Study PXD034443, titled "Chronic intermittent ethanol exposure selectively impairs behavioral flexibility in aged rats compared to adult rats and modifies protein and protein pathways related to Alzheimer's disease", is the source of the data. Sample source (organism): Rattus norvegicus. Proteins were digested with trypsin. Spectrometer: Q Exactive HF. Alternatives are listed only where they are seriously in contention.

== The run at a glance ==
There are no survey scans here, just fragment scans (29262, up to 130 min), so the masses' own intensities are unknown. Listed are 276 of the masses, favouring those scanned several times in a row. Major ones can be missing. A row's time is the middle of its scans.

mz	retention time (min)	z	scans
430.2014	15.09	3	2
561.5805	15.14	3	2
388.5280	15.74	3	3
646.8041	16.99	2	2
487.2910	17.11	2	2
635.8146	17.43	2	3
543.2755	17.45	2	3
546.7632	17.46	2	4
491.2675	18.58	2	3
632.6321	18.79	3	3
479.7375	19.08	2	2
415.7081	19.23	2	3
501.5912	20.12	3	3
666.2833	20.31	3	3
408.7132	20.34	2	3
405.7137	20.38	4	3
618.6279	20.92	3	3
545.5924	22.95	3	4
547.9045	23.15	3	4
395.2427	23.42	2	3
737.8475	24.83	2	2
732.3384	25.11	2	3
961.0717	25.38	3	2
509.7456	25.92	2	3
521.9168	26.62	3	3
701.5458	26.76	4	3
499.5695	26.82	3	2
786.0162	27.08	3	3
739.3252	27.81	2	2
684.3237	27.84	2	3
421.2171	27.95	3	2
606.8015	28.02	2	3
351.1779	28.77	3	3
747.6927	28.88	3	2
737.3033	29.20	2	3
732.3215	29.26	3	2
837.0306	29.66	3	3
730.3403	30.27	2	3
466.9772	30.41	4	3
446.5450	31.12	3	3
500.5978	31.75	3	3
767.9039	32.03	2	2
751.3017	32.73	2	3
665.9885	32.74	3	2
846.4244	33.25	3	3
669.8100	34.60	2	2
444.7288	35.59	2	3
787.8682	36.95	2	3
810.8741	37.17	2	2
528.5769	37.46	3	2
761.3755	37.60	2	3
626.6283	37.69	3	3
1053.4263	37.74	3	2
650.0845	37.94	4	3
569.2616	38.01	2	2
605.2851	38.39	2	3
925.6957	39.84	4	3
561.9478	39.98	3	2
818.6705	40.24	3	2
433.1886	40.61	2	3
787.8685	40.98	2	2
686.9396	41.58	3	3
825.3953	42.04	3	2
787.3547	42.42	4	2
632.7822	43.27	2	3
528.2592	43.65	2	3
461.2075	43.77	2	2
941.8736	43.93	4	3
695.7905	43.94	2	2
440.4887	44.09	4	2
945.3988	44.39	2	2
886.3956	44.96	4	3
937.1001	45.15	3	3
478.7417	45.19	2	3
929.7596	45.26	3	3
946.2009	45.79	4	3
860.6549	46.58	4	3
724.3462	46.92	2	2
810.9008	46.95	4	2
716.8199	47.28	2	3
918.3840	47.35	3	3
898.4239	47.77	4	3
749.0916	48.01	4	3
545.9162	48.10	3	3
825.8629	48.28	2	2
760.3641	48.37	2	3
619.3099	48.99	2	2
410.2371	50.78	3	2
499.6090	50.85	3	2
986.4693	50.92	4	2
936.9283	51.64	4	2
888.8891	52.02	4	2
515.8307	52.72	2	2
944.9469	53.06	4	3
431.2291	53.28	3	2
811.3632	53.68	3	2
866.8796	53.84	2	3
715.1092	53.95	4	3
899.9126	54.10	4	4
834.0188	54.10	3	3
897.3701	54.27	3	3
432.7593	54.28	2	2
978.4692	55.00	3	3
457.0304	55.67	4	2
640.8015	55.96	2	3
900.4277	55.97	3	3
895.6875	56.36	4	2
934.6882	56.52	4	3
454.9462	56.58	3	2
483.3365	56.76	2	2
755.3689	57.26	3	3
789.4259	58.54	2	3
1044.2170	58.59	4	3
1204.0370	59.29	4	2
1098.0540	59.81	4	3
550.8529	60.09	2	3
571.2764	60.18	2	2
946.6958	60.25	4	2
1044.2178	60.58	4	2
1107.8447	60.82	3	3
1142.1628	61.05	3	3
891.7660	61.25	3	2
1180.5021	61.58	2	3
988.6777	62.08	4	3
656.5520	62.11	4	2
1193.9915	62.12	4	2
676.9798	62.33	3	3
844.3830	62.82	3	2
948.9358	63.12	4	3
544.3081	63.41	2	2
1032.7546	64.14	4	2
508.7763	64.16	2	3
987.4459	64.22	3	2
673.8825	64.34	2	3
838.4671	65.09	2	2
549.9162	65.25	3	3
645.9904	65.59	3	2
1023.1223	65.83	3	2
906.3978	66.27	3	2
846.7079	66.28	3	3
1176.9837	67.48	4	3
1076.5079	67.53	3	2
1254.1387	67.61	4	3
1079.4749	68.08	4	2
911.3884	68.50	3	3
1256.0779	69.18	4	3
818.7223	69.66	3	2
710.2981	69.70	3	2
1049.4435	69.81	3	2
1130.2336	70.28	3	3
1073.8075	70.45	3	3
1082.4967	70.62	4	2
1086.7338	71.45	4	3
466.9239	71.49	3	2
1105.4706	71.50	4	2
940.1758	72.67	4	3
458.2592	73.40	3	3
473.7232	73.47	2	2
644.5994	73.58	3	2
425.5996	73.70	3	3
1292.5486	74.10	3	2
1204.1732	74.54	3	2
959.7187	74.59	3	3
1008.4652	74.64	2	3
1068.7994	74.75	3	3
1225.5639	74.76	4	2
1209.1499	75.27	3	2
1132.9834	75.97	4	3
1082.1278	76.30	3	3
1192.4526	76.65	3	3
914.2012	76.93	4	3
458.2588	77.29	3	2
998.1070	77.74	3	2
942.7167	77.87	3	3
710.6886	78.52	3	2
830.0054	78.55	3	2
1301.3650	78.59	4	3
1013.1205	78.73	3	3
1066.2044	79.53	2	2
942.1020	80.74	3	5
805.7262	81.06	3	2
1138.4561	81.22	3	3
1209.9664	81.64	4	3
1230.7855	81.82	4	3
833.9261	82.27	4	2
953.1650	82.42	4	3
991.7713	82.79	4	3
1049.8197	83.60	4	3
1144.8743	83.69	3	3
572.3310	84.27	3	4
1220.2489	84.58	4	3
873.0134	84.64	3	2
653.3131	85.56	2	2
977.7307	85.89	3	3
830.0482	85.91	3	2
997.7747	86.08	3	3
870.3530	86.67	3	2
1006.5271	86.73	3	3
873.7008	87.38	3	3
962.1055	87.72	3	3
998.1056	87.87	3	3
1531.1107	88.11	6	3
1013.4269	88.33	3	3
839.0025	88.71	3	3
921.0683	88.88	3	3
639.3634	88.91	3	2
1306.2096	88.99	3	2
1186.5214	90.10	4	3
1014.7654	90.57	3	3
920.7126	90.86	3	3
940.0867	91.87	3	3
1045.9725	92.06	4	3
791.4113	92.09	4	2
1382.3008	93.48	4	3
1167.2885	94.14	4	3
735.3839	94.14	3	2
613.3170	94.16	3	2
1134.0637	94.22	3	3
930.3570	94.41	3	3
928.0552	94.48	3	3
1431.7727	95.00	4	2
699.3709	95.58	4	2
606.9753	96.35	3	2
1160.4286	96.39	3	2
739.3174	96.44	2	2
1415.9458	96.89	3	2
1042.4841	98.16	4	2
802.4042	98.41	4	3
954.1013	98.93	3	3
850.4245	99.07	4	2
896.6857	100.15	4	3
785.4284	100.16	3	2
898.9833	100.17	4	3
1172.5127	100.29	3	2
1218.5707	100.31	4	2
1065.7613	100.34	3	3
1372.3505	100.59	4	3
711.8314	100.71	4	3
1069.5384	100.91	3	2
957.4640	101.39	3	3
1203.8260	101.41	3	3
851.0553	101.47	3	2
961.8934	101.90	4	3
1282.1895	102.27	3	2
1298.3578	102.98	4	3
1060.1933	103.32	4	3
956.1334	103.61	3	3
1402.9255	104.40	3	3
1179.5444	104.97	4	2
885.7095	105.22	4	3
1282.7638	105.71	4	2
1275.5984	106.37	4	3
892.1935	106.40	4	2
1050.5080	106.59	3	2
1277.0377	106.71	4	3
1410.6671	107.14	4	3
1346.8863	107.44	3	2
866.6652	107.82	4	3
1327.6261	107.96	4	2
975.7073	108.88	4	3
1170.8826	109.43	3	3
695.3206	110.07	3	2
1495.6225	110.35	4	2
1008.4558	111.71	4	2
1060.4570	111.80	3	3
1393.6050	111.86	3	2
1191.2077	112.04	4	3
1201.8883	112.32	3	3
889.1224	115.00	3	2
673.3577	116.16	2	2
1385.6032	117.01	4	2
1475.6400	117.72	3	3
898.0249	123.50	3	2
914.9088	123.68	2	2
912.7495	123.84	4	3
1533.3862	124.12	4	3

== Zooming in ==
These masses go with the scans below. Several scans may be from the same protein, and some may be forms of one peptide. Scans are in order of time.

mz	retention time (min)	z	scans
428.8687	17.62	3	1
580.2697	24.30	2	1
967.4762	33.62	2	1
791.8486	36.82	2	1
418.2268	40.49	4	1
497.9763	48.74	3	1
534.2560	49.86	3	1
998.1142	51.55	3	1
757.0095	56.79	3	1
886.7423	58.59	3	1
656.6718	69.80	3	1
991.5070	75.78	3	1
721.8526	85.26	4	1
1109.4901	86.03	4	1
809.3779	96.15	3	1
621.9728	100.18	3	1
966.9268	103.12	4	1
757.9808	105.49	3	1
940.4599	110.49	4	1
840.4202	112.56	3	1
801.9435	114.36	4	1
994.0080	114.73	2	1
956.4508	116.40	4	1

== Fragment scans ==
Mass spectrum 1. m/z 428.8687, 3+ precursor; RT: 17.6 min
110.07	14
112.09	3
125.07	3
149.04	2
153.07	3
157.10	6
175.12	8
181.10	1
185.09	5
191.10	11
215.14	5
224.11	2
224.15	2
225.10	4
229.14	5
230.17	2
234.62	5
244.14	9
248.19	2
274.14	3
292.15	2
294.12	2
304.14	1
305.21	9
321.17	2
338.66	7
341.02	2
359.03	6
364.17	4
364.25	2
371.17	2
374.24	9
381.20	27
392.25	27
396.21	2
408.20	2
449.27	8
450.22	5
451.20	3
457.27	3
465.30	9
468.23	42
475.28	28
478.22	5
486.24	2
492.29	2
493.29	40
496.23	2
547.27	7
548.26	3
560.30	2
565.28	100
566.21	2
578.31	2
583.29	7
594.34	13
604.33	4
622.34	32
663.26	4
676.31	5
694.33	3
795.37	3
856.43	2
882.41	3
Rank 1: [TMTpro]-STEPSHS[Phospho]R
Certainty: almost certain, 99%
Alternatives: none
Matched peaks: 110.07 (imm H), 112.09 (imm R-NH3), 157.10 (internal-PS-CO), 175.12 (y1), 185.09 (internal-PS), 191.10 (y3-H3PO4^2+), 225.10 (internal-SH), 234.62 (y4-H3PO4^2+), 244.14 (y2-H3PO4), 305.21 (cleaved tag), 364.25 (a1), 381.20 (y3-H3PO4), 392.25 (b1), 396.21 (p-H3PO4^3+), 465.30 (a2), 468.23 (y4-H3PO4), 475.28 (b2-H2O), 493.29 (b2), 565.28 (y5-H3PO4), 566.21 (y4), 594.34 (a3), 604.33 (b3-H2O), 622.34 (b3), 663.26 (y5), 694.33 (y6-H3PO4), 795.37 (y7-H3PO4)

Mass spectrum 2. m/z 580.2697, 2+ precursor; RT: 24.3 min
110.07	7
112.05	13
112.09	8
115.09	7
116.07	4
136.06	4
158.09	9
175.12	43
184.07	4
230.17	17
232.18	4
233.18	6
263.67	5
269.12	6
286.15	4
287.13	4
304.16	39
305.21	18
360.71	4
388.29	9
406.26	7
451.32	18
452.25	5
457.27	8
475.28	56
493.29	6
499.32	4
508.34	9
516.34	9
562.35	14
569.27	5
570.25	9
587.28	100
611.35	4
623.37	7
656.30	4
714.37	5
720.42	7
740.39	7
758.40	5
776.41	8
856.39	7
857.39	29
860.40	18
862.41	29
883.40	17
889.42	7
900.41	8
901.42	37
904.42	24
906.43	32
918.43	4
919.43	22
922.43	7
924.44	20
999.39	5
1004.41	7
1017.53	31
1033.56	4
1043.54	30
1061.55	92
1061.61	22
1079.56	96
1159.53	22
Rank 1: [TMTpro]-TS[Phospho]PGEER
Certainty: highly likely, 95%
Alternatives: none
Matched peaks: 112.09 (imm R-NH3), 158.09 (y1-NH3), 175.12 (y1), 286.15 (y2-H2O), 287.13 (y2-NH3), 304.16 (y2), 305.21 (cleaved tag), 406.26 (b1), 475.28 (b2-H3PO4), 569.27 (y5-H2O), 570.25 (y5-NH3), 587.28 (y5), 656.30 (y6-H3PO4), 758.40 (b5-H3PO4), 1159.53 (p)

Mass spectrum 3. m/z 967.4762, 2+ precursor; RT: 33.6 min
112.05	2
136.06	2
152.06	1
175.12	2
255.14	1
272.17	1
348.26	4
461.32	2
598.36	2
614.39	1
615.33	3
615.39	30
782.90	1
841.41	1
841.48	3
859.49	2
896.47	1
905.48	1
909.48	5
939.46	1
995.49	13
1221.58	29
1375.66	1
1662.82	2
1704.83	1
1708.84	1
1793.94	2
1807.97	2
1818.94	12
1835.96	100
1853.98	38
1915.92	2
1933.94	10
Rank 1: [TMTpro]-RAT[Phospho]PEPGPESGQAPR
Certainty: almost certain, 99%
Alternatives: none
Matched peaks: 175.12 (y1), 255.14 (y2-NH3), 272.17 (y2), 461.32 (b1), 615.33 (y6), 615.39 (b3-H3PO4), 782.90 (b13-H3PO4^2+), 841.41 (y8), 841.48 (b5-H3PO4), 939.46 (b5), 995.49 (y10), 1221.58 (y12), 1375.66 (y14-H3PO4), 1933.94 (p)

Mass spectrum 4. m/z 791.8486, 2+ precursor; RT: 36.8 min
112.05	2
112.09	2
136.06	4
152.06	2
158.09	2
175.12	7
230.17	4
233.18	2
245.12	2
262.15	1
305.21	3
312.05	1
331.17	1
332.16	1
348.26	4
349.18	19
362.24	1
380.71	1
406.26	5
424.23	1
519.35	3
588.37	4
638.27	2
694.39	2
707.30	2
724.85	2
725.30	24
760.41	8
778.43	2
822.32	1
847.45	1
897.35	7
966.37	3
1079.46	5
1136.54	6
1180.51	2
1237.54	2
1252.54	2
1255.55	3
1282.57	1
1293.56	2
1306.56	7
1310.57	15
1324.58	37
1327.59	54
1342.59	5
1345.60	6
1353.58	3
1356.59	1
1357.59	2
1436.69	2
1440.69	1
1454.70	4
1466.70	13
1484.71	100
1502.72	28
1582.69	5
Rank 1: [TMTpro]-TLS[Phospho]GDSSSDSSR
Certainty: almost certain, 99%
Alternatives: none
Matched peaks: 112.09 (imm R-NH3), 158.09 (y1-NH3), 175.12 (y1), 245.12 (y2-NH3), 262.15 (y2), 305.21 (cleaved tag), 331.17 (y3-H2O), 332.16 (y3-NH3), 349.18 (y3), 406.26 (b1), 519.35 (b2), 588.37 (b3-H3PO4), 638.27 (y6), 707.30 (y7-H2O), 725.30 (y7), 760.41 (b5-H3PO4), 822.32 (y8-H2O), 847.45 (b6-H3PO4), 897.35 (y9), 966.37 (y10-H3PO4), 1079.46 (y11-H3PO4), 1136.54 (b9-H3PO4), 1582.69 (p)

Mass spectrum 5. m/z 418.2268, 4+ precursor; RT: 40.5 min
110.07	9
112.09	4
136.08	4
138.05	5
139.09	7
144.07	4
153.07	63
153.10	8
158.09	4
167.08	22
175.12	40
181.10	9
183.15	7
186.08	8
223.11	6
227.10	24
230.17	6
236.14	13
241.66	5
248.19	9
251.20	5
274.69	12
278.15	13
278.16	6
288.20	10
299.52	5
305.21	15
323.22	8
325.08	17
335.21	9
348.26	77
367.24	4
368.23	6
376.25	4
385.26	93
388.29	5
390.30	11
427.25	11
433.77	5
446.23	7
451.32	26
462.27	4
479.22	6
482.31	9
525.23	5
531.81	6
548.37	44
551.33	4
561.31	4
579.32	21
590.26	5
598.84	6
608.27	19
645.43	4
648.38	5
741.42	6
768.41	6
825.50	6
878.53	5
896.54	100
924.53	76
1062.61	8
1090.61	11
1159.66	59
Rank 1: [TMTpro]-AHRPSAPS[Phospho]PPLR
Certainty: almost certain, 99%
Alternatives: none
Matched peaks: 110.07 (imm H), 112.09 (imm R-NH3), 158.09 (y1-NH3), 175.12 (y1), 241.66 (y4^2+), 288.20 (y2), 305.21 (cleaved tag), 335.21 (b3^2+), 348.26 (a1), 367.24 (y3-H2O), 368.23 (y3-NH3), 376.25 (b1), 385.26 (y3), 427.25 (b5^2+), 482.31 (y4), 551.33 (y5-H3PO4), 598.84 (y11-H3PO4^2+), 648.38 (y6-H3PO4), 896.54 (a6), 924.53 (b6), 1090.61 (b8-H3PO4)

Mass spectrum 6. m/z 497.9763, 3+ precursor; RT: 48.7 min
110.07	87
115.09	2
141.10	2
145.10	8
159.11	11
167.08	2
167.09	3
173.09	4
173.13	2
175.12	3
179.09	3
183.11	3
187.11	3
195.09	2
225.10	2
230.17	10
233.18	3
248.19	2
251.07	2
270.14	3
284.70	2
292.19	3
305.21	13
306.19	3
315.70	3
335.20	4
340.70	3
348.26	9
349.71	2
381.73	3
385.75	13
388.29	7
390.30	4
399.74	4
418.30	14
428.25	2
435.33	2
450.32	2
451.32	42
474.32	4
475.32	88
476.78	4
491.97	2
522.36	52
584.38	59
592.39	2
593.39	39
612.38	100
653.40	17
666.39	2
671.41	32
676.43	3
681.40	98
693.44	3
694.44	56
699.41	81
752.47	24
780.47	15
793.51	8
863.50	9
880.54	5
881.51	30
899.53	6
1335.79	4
Rank 1: [TMTpro]-LGHSVTAAK[TMTpro]
Certainty: almost certain, 99%
Alternatives: none
Matched peaks: 110.07 (imm H), 145.10 (internal-TA-CO), 159.11 (internal-SV-CO), 167.09 (internal-GH-CO), 173.09 (internal-TA), 187.11 (internal-SV), 195.09 (internal-GH), 225.10 (internal-HS), 305.21 (cleaved tag), 390.30 (a1), 399.74 (b5^2+), 418.30 (b1), 451.32 (y1), 475.32 (b2), 476.78 (b7-H2O^2+), 491.97 (p-H2O^3+), 522.36 (y2), 584.38 (a3), 593.39 (y3), 612.38 (b3), 671.41 (a4), 676.43 (y4-H2O), 681.40 (b4-H2O), 694.44 (y4), 699.41 (b4), 780.47 (b5-H2O), 793.51 (y5), 880.54 (y6), 881.51 (b6-H2O), 899.53 (b6)

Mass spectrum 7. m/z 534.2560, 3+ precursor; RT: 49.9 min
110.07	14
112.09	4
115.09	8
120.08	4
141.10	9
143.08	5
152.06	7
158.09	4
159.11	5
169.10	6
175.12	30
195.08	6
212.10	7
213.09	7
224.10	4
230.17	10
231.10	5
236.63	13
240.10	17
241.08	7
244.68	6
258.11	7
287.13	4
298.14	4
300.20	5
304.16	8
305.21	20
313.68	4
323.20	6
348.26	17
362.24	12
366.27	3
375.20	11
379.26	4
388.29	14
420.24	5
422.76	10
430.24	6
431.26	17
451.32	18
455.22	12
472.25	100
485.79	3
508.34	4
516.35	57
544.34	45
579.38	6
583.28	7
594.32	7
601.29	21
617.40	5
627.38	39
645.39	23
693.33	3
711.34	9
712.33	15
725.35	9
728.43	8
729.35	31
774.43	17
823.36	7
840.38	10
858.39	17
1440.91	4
Rank 1: [TMTpro]-GS[Phospho]LTEQEPAER
Certainty: almost certain, 99%
Alternatives: none
Matched peaks: 112.09 (imm R-NH3), 141.10 (internal-PA-CO), 158.09 (y1-NH3), 169.10 (internal-PA), 175.12 (y1), 213.09 (internal-TE-H2O), 231.10 (internal-TE), 236.63 (y4^2+), 240.10 (internal-EQ-H2O), 258.11 (internal-EQ), 287.13 (y2-NH3), 298.14 (internal-EPA), 304.16 (y2), 305.21 (cleaved tag), 362.24 (b1), 375.20 (y3), 431.26 (b2-H3PO4), 455.22 (y4-NH3), 472.25 (y4), 544.34 (b3-H3PO4), 583.28 (y5-H2O), 601.29 (y5), 645.39 (b4-H3PO4), 711.34 (y6-H2O), 712.33 (y6-NH3), 725.35 (b4-H2O), 729.35 (y6), 774.43 (b5-H3PO4), 840.38 (y7-H2O), 858.39 (y7)

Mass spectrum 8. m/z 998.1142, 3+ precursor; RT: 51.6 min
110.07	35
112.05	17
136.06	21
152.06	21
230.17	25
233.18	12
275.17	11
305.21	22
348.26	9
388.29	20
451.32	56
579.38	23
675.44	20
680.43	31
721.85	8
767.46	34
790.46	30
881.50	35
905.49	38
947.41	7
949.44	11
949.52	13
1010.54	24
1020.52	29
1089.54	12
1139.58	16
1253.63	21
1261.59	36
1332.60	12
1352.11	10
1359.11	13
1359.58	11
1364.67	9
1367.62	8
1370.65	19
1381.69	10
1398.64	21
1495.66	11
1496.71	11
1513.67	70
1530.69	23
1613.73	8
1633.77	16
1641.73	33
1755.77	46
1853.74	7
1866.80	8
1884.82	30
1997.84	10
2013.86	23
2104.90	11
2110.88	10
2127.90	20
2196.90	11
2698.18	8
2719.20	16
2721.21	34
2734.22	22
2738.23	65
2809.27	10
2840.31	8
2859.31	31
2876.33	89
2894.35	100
Rank 1: [Acetyl]-SLK[TMTpro]DDDS[Phospho]GDHDQNEENSTQK[TMTpro]
Certainty: almost certain, 99%
Alternatives: none
Matched peaks: 110.07 (imm H), 305.21 (cleaved tag), 451.32 (y1), 579.38 (y2), 675.44 (b3), 680.43 (y3), 767.46 (y4), 790.46 (b4), 881.50 (y5), 905.49 (b5), 1010.54 (y6), 1020.52 (b6), 1089.54 (b7-H3PO4), 1139.58 (y7), 1253.63 (y8), 1261.59 (b9-H3PO4), 1364.67 (y9-NH3), 1381.69 (y9), 1398.64 (b10-H3PO4), 1496.71 (y10), 1513.67 (b11-H3PO4), 1633.77 (y11), 1641.73 (b12-H3PO4), 1755.77 (b13-H3PO4), 1853.74 (b13), 1884.82 (b14-H3PO4), 2013.86 (b15-H3PO4), 2104.90 (y16-H3PO4), 2127.90 (b16-H3PO4)

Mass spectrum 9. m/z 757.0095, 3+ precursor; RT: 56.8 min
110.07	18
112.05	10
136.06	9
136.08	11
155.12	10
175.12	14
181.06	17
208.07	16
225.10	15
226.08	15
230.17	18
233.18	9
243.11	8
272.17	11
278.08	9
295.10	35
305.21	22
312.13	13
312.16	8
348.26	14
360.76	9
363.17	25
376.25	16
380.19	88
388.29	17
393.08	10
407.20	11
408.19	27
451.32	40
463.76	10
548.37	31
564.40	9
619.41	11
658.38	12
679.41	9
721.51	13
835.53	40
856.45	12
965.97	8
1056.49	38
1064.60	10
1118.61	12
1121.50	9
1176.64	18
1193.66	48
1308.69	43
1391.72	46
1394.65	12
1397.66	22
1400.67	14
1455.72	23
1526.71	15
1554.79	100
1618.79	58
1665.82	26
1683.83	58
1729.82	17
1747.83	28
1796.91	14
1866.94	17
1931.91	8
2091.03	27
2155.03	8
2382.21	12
Rank 1: none found

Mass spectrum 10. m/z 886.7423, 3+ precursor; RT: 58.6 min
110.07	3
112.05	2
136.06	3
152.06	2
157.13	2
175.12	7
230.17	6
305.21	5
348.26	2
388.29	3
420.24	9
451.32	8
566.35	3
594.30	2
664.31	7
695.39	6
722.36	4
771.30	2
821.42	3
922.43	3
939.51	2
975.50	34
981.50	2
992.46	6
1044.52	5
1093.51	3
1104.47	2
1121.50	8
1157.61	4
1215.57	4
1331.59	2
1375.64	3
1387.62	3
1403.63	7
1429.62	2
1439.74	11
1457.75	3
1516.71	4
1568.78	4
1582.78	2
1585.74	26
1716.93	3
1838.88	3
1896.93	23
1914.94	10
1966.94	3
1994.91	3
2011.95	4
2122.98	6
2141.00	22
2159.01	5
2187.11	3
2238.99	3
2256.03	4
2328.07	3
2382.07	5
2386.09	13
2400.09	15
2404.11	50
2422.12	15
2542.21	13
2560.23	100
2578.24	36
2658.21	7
Rank 1: [TMTpro]-N[Deamidated]EDGRDEPGQLS[Phospho]PGVQYQQR
Certainty: highly likely, 90%
Alternatives: none
Matched peaks: 175.12 (y1), 305.21 (cleaved tag), 420.24 (b1), 594.30 (y4), 664.31 (b3), 722.36 (y5), 821.42 (y6), 975.50 (y8), 992.46 (b6), 1044.52 (y9-H3PO4), 1093.51 (a7), 1104.47 (b7-NH3), 1121.50 (b7), 1157.61 (y10-H3PO4), 1375.64 (a10), 1403.63 (b10), 1439.74 (y13-H3PO4), 1516.71 (b11), 1568.78 (y14-H3PO4), 1585.74 (b12-H3PO4), 1838.88 (b15-H3PO4), 1896.93 (y17-H3PO4), 1966.94 (b16-H3PO4), 1994.91 (y17), 2011.95 (y18-H3PO4), 2141.00 (y19-H3PO4), 2238.99 (y19), 2658.21 (p)

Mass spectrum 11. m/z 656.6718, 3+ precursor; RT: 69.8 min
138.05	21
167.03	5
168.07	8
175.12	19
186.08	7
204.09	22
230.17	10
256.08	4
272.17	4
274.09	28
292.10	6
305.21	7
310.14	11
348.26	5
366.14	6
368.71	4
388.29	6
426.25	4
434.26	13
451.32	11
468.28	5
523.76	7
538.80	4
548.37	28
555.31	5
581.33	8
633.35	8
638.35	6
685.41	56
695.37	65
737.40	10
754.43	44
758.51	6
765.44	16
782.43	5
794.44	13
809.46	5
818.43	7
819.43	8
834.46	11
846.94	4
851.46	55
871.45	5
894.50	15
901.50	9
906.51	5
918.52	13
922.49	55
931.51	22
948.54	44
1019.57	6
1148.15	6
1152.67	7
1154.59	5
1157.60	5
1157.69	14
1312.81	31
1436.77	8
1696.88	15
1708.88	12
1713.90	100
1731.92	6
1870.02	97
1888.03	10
Rank 1: [TMTpro]-EFGGVGAPPS[Phospho]PGVTRR
Certainty: almost certain, 98%
Alternatives: none
Matched peaks: 175.12 (y1), 305.21 (cleaved tag), 426.25 (y8-H3PO4^2+), 434.26 (b1), 523.76 (y9^2+), 538.80 (y11-H3PO4^2+), 581.33 (b2), 638.35 (b3), 685.41 (y6), 695.37 (b4), 754.43 (y7-H3PO4), 794.44 (b5), 851.46 (b6), 894.50 (a7), 922.49 (b7), 948.54 (y9-H3PO4), 1019.57 (y10-H3PO4), 1436.77 (y15-H3PO4)

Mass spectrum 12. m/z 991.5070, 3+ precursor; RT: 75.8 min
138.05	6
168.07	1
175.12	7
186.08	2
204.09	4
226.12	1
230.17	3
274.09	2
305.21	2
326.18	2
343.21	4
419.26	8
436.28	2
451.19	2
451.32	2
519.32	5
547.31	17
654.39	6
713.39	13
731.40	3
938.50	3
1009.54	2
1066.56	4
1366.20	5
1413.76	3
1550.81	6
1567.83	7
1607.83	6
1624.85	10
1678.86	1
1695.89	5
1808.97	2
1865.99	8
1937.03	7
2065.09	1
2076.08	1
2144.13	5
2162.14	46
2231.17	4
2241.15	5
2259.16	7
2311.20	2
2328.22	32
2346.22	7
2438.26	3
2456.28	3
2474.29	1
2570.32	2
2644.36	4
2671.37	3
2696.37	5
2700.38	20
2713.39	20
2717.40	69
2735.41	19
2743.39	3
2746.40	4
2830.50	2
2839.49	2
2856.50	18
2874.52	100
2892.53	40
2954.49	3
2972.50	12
Rank 1: [TMTpro]-NQPS[Phospho]PQAGLAGPGPSGYGAARPTIPAR
Certainty: almost certain, 99%
Alternatives: none
Matched peaks: 175.12 (y1), 226.12 (internal-AGP), 305.21 (cleaved tag), 326.18 (y3-NH3), 343.21 (y3), 419.26 (b1), 519.32 (a2), 547.31 (b2), 654.39 (y6), 713.39 (b4-H3PO4), 938.50 (b6-H3PO4), 1009.54 (b7-H3PO4), 1066.56 (b8-H3PO4), 1413.76 (y14), 1550.81 (y16-NH3), 1567.83 (y16), 1607.83 (y17-NH3), 1624.85 (y17), 1678.86 (y18-NH3), 1695.89 (y18), 1808.97 (y19), 1865.99 (y20), 1937.03 (y21), 2065.09 (y22), 2144.13 (y23-H2O), 2162.14 (y23), 2231.17 (y24-H3PO4), 2328.22 (y25-H3PO4), 2456.28 (y26-H3PO4), 2972.50 (p)

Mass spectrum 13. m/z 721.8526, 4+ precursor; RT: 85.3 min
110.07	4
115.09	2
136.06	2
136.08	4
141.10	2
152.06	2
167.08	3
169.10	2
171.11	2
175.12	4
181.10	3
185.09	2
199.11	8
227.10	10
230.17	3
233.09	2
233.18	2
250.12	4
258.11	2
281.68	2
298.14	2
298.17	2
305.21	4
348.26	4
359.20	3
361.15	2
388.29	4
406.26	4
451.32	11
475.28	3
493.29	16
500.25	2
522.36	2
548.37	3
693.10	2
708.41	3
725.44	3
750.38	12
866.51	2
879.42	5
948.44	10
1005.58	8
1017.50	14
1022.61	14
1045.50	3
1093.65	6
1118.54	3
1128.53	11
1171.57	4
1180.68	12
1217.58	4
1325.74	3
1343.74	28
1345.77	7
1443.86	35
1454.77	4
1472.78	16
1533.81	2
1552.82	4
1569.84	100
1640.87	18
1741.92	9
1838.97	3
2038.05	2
Rank 1: [TMTpro]-TSPC[Carbamidomethyl]Q[Deamidated]S[Phospho]PTAPEYSAPSLPIRPSR
Certainty: highly likely, 90%
Alternatives: none
Matched peaks: 136.08 (imm Y), 141.10 (internal-AP-CO), 167.08 (internal-SP-H2O), 169.10 (internal-AP), 171.11 (internal-PT-CO), 175.12 (y1), 181.10 (internal-PT-H2O), 185.09 (internal-SP), 199.11 (internal-PT), 227.10 (internal-PE), 298.14 (internal-APE), 298.17 (internal-PSL), 305.21 (cleaved tag), 359.20 (y3), 406.26 (b1), 475.28 (b2-H2O), 493.29 (b2), 708.41 (y6-NH3), 725.44 (y6), 750.38 (b4), 879.42 (b5), 948.44 (b6-H3PO4), 1005.58 (y9-NH3), 1022.61 (y9), 1045.50 (b7-H3PO4), 1093.65 (y10), 1180.68 (y11), 1217.58 (b9-H3PO4), 1325.74 (y12-H2O), 1343.74 (y12), 1454.77 (y13-H2O), 1472.78 (y13), 1552.82 (y14-NH3), 1569.84 (y14), 1640.87 (y15), 1741.92 (y16), 1838.97 (y17)

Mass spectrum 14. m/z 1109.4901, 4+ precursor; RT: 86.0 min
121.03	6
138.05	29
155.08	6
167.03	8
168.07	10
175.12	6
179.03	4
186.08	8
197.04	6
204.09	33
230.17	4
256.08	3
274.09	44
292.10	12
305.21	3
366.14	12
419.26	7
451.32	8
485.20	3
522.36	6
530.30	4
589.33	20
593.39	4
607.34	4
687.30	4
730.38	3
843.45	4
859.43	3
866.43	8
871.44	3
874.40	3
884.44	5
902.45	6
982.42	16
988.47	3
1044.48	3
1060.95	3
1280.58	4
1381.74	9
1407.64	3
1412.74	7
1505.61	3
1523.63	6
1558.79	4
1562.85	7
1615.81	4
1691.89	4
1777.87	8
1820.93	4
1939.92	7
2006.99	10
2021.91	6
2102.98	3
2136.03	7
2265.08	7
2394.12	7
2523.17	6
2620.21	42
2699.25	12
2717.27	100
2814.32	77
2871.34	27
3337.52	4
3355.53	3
Rank 1: [TMTpro]-NST[Phospho]PSEPDS[Phospho]GQGPPPEEEEGEEEAAK[TMTpro]EEAEAQGVR
Certainty: about even, 40%
Alternatives: [TMTpro]-NS[Phospho]TPSEPDS[Phospho]GQGPPPEEEEGEEEAAK[TMTpro]EEAEAQGVR (less likely, 30%); [TMTpro]-NST[Phospho]PS[Phospho]EPDSGQGPPPEEEEGEEEAAK[TMTpro]EEAEAQGVR (less likely, 10%); [TMTpro]-NSTPS[Phospho]EPDS[Phospho]GQGPPPEEEEGEEEAAK[TMTpro]EEAEAQGVR (less likely, 10%)
The doubt is over which residue is modified.
Matched peaks for the first candidate: 155.08 (internal-GP), 175.12 (y1), 305.21 (cleaved tag), 419.26 (b1), 530.30 (y5), 589.33 (b3-H3PO4), 687.30 (b3), 730.38 (y7), 859.43 (y8), 902.45 (b6-H3PO4), 982.42 (b6-H2O), 988.47 (y9), 1523.63 (b12-H3PO4), 1562.85 (y12), 1691.89 (y13), 1820.93 (y14), 2006.99 (y16), 2136.03 (y17), 2265.08 (y18), 2394.12 (y19), 2523.17 (y20), 2620.21 (y21), 2699.25 (y22-H2O), 2717.27 (y22), 2814.32 (y23), 2871.34 (y24), 3337.52 (y29-H3PO4)

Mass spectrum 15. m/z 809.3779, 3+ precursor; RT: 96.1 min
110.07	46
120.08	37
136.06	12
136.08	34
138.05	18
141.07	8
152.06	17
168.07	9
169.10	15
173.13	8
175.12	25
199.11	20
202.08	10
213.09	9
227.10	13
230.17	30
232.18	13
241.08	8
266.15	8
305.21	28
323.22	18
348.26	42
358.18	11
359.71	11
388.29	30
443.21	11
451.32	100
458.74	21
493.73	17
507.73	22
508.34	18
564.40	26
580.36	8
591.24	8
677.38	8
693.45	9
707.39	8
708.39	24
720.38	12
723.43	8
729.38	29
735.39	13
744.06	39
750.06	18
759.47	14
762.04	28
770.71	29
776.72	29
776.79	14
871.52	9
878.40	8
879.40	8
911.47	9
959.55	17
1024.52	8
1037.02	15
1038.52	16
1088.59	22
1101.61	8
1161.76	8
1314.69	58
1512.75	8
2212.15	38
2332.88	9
Rank 1: [TMTpro]-S[Phospho]RSTS[Phospho]EPEEAELSLSLAR
Certainty: about even, 50%
Alternatives: [TMTpro]-SRS[Phospho]TS[Phospho]EPEEAELSLSLAR (less likely, 30%)
The doubt is over which residue is modified.
Matched peaks for the first candidate: 175.12 (y1), 305.21 (cleaved tag), 358.18 (b3^2+), 359.71 (b4-H3PO4^2+), 443.21 (b5-H3PO4^2+), 507.73 (b6-H3PO4^2+), 759.47 (y7), 776.72 (p-H3PO4^3+), 959.55 (y9), 1088.59 (y10), 1314.69 (y12), 1512.75 (y14-H3PO4)

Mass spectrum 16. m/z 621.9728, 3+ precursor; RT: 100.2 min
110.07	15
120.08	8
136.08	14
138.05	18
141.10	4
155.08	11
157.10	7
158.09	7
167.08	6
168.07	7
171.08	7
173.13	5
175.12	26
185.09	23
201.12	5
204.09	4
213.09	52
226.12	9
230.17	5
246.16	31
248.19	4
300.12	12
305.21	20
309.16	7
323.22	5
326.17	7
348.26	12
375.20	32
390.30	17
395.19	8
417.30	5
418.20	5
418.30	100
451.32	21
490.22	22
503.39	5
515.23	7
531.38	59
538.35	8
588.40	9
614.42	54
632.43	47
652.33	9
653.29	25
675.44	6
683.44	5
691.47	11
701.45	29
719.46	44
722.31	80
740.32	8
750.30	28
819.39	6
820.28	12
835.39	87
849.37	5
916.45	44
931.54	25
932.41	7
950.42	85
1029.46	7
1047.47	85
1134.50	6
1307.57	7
Rank 1: [TMTpro]-LLTSPDIS[Phospho]YDEAR
Certainty: almost certain, 99%
Alternatives: none
Matched peaks: 136.08 (imm Y), 157.10 (internal-SP-CO), 158.09 (y1-NH3), 167.08 (internal-SP-H2O), 175.12 (y1), 185.09 (internal-SP), 213.09 (internal-PD), 246.16 (y2), 300.12 (internal-SPD), 305.21 (cleaved tag), 375.20 (y3), 390.30 (a1), 418.20 (y7-H3PO4^2+), 418.30 (b1), 490.22 (y4), 503.39 (a2), 531.38 (b2), 614.42 (b3-H2O), 632.43 (b3), 653.29 (y5), 691.47 (a4), 701.45 (b4-H2O), 719.46 (b4), 722.31 (y6-H3PO4), 820.28 (y6), 835.39 (y7-H3PO4), 931.54 (b6), 950.42 (y8-H3PO4), 1047.47 (y9-H3PO4), 1134.50 (y10-H3PO4)

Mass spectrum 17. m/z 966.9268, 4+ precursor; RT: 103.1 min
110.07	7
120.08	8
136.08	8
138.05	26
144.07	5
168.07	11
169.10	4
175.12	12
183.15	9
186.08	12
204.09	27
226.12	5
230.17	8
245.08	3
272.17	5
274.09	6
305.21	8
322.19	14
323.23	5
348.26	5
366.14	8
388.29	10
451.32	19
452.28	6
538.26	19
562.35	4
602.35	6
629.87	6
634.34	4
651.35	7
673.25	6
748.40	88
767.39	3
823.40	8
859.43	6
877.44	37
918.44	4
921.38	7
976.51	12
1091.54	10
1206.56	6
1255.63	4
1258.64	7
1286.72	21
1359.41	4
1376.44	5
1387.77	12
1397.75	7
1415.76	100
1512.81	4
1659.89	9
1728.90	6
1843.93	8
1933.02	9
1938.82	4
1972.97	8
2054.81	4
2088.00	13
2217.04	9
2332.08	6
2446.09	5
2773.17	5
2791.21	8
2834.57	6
Rank 1: [TMTpro]-FGEESK[TMTpro]EPFS[Phospho]DEDEDDNDDVEPISEFR
Certainty: almost certain, 99%
Alternatives: none
Matched peaks: 120.08 (imm F), 175.12 (y1), 226.12 (y3^2+), 245.08 (internal-DE), 305.21 (cleaved tag), 322.19 (y2), 452.28 (b1), 538.26 (y4), 562.35 (internal-K[TMTpro]E), 651.35 (y5), 748.40 (y6), 767.39 (b4), 859.43 (y7-H2O), 877.44 (y7), 976.51 (y8), 1091.54 (y9), 1206.56 (y10), 1286.72 (b6), 1387.77 (a7), 1397.75 (b7-H2O), 1415.76 (b7), 1512.81 (b8), 1659.89 (b9), 1728.90 (b10-H3PO4), 1843.93 (b11-H3PO4), 1972.97 (b12-H3PO4), 2088.00 (b13-H3PO4), 2217.04 (b14-H3PO4), 2332.08 (b15-H3PO4), 2791.21 (b19-H3PO4)

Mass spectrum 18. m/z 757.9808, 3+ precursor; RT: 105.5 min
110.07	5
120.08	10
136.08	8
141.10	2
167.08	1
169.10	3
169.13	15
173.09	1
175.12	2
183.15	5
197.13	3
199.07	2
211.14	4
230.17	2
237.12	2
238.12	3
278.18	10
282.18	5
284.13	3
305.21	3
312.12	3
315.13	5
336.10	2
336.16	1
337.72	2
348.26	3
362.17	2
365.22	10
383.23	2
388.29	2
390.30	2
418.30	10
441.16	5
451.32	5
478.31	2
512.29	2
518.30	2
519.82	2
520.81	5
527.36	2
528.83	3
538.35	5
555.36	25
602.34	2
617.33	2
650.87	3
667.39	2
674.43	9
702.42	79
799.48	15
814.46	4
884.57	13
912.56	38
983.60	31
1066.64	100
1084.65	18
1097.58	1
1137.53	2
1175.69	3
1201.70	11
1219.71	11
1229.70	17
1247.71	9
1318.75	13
Rank 1: [Acetyl]-AESEAET[Phospho]PGT[Phospho]PGEFESK[TMTpro]
Certainty: about even, 55%
Alternatives: [Acetyl]-AES[Phospho]EAETPGT[Phospho]PGEFESK[TMTpro] (less likely, 20%); [Acetyl]-AES[Phospho]EAET[Phospho]PGTPGEFESK[TMTpro] (less likely, 15%)
The doubt is over which residue is modified.
Matched peaks for the first candidate: 120.08 (imm F), 305.21 (cleaved tag), 312.12 (b3-H2O), 441.16 (b4-H2O), 451.32 (y1), 538.35 (y2), 667.39 (y3), 814.46 (y4), 1097.58 (y7)

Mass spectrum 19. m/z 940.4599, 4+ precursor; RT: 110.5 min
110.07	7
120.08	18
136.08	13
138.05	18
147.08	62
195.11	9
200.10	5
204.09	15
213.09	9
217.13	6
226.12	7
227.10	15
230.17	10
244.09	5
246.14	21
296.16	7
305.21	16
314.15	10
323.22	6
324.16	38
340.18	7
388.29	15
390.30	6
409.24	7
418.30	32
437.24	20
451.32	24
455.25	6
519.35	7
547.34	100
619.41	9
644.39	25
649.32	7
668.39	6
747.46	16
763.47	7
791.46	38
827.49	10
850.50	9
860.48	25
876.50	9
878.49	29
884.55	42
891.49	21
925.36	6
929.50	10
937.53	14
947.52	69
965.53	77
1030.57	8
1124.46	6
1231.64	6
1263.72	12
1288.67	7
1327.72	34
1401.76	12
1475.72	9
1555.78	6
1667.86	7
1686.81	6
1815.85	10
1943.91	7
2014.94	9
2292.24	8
Rank 1: [TMTpro]-IEPFSSPPELPDVM[Oxidation]K[TMTpro]PQDS[Phospho]GGSANEQAVQ
Certainty: about even, 45%
Alternatives: [TMTpro]-IEPFSSPPELPDVM[Oxidation]K[TMTpro]PQDSGGS[Phospho]ANEQAVQ (about even, 45%)
The doubt is over which residue is modified.
Matched peaks for the first candidate: 120.08 (imm F), 147.08 (y1), 195.11 (internal-PP), 200.10 (internal-QA), 213.09 (internal-PD), 226.12 (internal-PQ), 227.10 (internal-EP), 244.09 (internal-QD), 246.14 (y2), 305.21 (cleaved tag), 324.16 (internal-PPE), 340.18 (internal-PEL), 390.30 (a1), 418.30 (b1), 437.24 (internal-PPEL), 519.35 (a2), 547.34 (b2), 644.39 (b3), 649.32 (internal-PPELPD), 763.47 (a4), 791.46 (b4), 850.50 (a5), 860.48 (b5-H2O), 878.49 (b5), 891.49 (internal-PDVM[Oxidation]K[TMTpro]), 937.53 (a6), 947.52 (b6-H2O), 965.53 (b6), 1288.67 (b9), 1401.76 (b10), 2292.24 (b15)

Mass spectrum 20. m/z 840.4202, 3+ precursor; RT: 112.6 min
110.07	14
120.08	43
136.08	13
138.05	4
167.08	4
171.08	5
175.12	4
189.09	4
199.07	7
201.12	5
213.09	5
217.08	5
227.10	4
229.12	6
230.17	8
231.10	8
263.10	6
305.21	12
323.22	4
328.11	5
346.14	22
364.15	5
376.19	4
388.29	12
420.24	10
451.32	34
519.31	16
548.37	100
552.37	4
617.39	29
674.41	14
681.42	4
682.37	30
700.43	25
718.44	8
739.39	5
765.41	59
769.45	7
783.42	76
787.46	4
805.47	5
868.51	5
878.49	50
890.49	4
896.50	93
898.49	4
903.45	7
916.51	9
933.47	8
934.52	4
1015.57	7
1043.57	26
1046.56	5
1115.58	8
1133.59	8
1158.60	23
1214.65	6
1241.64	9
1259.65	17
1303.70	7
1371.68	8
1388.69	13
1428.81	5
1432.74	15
Rank 1: [TMTpro]-DVYTIFDTEVESTS[Phospho]PK[TMTpro]
Certainty: highly likely, 95%
Alternatives: none
Matched peaks: 120.08 (imm F), 136.08 (imm Y), 171.08 (internal-ST-H2O), 189.09 (internal-ST), 199.07 (internal-DT-H2O), 201.12 (internal-EV-CO), 213.09 (internal-TE-H2O), 217.08 (internal-DT), 229.12 (internal-EV), 231.10 (internal-TE), 263.10 (internal-FD), 305.21 (cleaved tag), 346.14 (internal-FDT-H2O), 364.15 (internal-FDT), 376.19 (internal-IFD), 420.24 (b1), 451.32 (y1), 519.31 (b2), 548.37 (y2), 617.39 (y3-H3PO4), 682.37 (b3), 718.44 (y4-H3PO4), 765.41 (b4-H2O), 783.42 (b4), 805.47 (y5-H3PO4), 868.51 (a5), 878.49 (b5-H2O), 896.50 (b5), 903.45 (y5), 934.52 (y6-H3PO4), 1015.57 (a6), 1043.57 (b6), 1158.60 (b7), 1241.64 (b8-H2O), 1259.65 (b8), 1388.69 (b9)

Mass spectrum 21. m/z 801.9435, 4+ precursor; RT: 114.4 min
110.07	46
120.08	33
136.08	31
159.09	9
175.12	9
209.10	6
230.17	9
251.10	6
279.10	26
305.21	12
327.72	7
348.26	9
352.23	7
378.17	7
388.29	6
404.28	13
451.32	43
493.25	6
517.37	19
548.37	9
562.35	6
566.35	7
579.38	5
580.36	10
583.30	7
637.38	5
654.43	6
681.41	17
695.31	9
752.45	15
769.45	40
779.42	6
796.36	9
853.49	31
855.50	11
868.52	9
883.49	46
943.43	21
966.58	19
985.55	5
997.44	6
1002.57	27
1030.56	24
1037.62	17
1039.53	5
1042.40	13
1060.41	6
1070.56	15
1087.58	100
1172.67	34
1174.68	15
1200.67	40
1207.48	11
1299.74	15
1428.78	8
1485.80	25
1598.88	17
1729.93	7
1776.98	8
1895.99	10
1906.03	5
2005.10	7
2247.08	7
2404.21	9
Rank 1: [TMTpro]-VIHDNFGIVEGLMTTVHAITATQ[Deamidated]K[TMTpro]
Certainty: highly likely, 95%
Alternatives: none
Matched peaks: 110.07 (imm H), 120.08 (imm F), 209.10 (internal-HA), 305.21 (cleaved tag), 327.72 (b3^2+), 404.28 (b1), 451.32 (y1), 517.37 (b2), 562.35 (y2-H2O), 580.36 (y2), 654.43 (b3), 681.41 (y3), 752.45 (y4), 769.45 (b4), 853.49 (y5), 855.50 (a5), 883.49 (b5), 966.58 (y6), 1002.57 (a6), 1030.56 (b6), 1037.62 (y7), 1070.56 (b7-NH3), 1087.58 (b7), 1172.67 (a8), 1174.68 (y8), 1200.67 (b8), 1299.74 (b9), 1428.78 (b10), 1485.80 (b11), 1598.88 (b12), 1729.93 (b13), 1776.98 (y14), 1906.03 (y15), 2005.10 (y16)

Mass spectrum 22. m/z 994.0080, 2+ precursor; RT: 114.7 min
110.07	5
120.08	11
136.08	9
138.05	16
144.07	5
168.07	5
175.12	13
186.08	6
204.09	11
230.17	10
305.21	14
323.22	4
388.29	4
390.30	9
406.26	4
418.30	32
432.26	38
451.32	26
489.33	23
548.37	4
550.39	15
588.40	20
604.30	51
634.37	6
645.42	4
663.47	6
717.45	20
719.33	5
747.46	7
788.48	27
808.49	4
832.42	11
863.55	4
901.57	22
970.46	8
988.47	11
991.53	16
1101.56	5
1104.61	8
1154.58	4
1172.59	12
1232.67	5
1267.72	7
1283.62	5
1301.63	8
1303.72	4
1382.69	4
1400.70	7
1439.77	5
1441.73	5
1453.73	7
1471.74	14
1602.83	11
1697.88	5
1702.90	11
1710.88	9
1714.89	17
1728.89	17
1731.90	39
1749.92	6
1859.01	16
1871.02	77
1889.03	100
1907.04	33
Rank 1: [TMTpro]-LAVEALSS[Phospho]LDGDLSGR
Certainty: about even, 55%
Alternatives: [TMTpro]-LAVEALS[Phospho]SLDGDLSGR (about even, 40%)
The doubt is over which residue is modified.
Matched peaks for the first candidate: 175.12 (y1), 305.21 (cleaved tag), 390.30 (a1), 418.30 (b1), 432.26 (y4), 489.33 (b2), 588.40 (b3), 604.30 (y6), 717.45 (b4), 719.33 (y7), 788.48 (b5), 832.42 (y8), 901.57 (b6), 988.47 (y10-H3PO4), 1101.56 (y11-H3PO4), 1172.59 (y12-H3PO4), 1301.63 (y13-H3PO4), 1400.70 (y14-H3PO4), 1471.74 (y15-H3PO4)

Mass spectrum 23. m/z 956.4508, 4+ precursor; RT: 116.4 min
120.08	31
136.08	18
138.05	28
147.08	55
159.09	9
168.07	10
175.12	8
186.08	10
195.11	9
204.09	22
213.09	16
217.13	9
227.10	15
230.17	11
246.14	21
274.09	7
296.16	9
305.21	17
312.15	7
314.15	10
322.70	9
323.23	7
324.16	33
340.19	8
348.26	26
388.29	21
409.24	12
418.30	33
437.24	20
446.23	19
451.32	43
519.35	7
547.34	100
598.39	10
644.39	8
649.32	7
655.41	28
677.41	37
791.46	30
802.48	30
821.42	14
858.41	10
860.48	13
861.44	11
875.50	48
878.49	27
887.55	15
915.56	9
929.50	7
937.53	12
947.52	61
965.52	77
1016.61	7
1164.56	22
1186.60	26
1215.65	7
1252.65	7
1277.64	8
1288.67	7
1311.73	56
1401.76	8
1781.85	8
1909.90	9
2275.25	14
Rank 1: [TMTpro]-IEPFSSPPELPDVMK[TMTpro]PQDS[Phospho]GGS[Phospho]ANEQAVQ
Certainty: highly likely, 90%
Alternatives: none
Matched peaks: 120.08 (imm F), 147.08 (y1), 246.14 (y2), 305.21 (cleaved tag), 312.15 (internal-PDV), 324.16 (internal-PPE), 340.19 (internal-PEL), 418.30 (b1), 437.24 (internal-PPEL), 519.35 (a2), 547.34 (b2), 644.39 (b3), 649.32 (internal-PPELPD), 791.46 (b4), 860.48 (b5-H2O), 875.50 (internal-PDVMK[TMTpro]), 878.49 (b5), 937.53 (a6), 947.52 (b6-H2O), 965.52 (b6), 1288.67 (b9), 1401.76 (b10)

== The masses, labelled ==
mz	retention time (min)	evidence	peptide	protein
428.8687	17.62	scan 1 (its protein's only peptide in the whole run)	[TMTpro]-STEPSHS[Phospho]R	Cacng2 (rests on one peptide)
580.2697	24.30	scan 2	[TMTpro]-TS[Phospho]PGEER	Spectrin beta chain (A6HCB4)
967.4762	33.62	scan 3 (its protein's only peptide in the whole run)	[TMTpro]-RAT[Phospho]PEPGPESGQAPR	C2cd4c (rests on one peptide)
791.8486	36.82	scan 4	[TMTpro]-TLS[Phospho]GDSSSDSSR	Kdm2a
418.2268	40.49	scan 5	[TMTpro]-AHRPSAPS[Phospho]PPLR	Lysmd2
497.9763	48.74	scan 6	[TMTpro]-LGHSVTAAK[TMTpro]	Sfxn3
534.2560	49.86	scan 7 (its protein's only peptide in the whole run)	[TMTpro]-GS[Phospho]LTEQEPAER	Ppp1r12b (rests on one peptide)
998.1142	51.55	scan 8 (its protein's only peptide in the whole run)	[Acetyl]-SLK[TMTpro]DDDS[Phospho]GDHDQNEENSTQK[TMTpro]	Eif4e2 (rests on one peptide)
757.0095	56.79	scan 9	unlabelled	-
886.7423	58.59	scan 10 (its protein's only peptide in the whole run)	[TMTpro]-N[Deamidated]EDGRDEPGQLS[Phospho]PGVQYQQR	Cdk18 (rests on one peptide)
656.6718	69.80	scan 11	[TMTpro]-EFGGVGAPPS[Phospho]PGVTRR	Synj1
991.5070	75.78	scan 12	[TMTpro]-NQPS[Phospho]PQAGLAGPGPSGYGAARPTIPAR	Synj1
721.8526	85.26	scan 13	[TMTpro]-TSPC[Carbamidomethyl]Q[Deamidated]S[Phospho]PTAPEYSAPSLPIRPSR	Synj1
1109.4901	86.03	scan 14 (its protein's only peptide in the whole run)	[TMTpro]-NST[Phospho]PSEPDS[Phospho]GQGPPPEEEEGEEEAAK[TMTpro]EEAEAQGVR (site uncertain)	Hdgf (rests on one peptide)
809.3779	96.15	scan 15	[TMTpro]-S[Phospho]RSTS[Phospho]EPEEAELSLSLAR (site uncertain)	Lysmd2
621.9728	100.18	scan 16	[TMTpro]-LLTSPDIS[Phospho]YDEAR	Spectrin beta chain (A6HCB4)
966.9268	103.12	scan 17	[TMTpro]-FGEESK[TMTpro]EPFS[Phospho]DEDEDDNDDVEPISEFR	Clns1a
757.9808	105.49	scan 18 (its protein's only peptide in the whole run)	[Acetyl]-AESEAET[Phospho]PGT[Phospho]PGEFESK[TMTpro] (site uncertain)	Sult4a1 (rests on one peptide)
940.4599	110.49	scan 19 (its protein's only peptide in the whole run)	[TMTpro]-IEPFSSPPELPDVM[Oxidation]K[TMTpro]PQDS[Phospho]GGSANEQAVQ (site uncertain)	Elob (rests on one peptide)
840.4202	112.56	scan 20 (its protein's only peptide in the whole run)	[TMTpro]-DVYTIFDTEVESTS[Phospho]PK[TMTpro]	Exoc6b (rests on one peptide)
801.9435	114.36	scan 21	[TMTpro]-VIHDNFGIVEGLMTTVHAITATQ[Deamidated]K[TMTpro]	Gapdh
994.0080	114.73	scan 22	[TMTpro]-LAVEALSS[Phospho]LDGDLSGR (site uncertain)	Ckb
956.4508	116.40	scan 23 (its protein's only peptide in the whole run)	[TMTpro]-IEPFSSPPELPDVMK[TMTpro]PQDS[Phospho]GGS[Phospho]ANEQAVQ	Elob (rests on one peptide)

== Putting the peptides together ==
- Scans 2 and 16: 2 peptides of Spectrin beta chain (LOC314251, A6HCB4). These scans cover residues 1294-1306 and 2131-2137 of its 2347 residues.
- Scans 5 and 15: 2 peptides of LysM and putative peptidoglycan-binding domain-containing protein 2 (Lysmd2, A0A8J8XSR6). These scans cover residues 150-179 of its 348 residues.
- Scans 11, 12 and 13: 3 peptides of Synaptojanin-1 (Synj1, Q62910). These scans cover residues 1048-1070, 1138-1153 and 1172-1198 of its 1574 residues.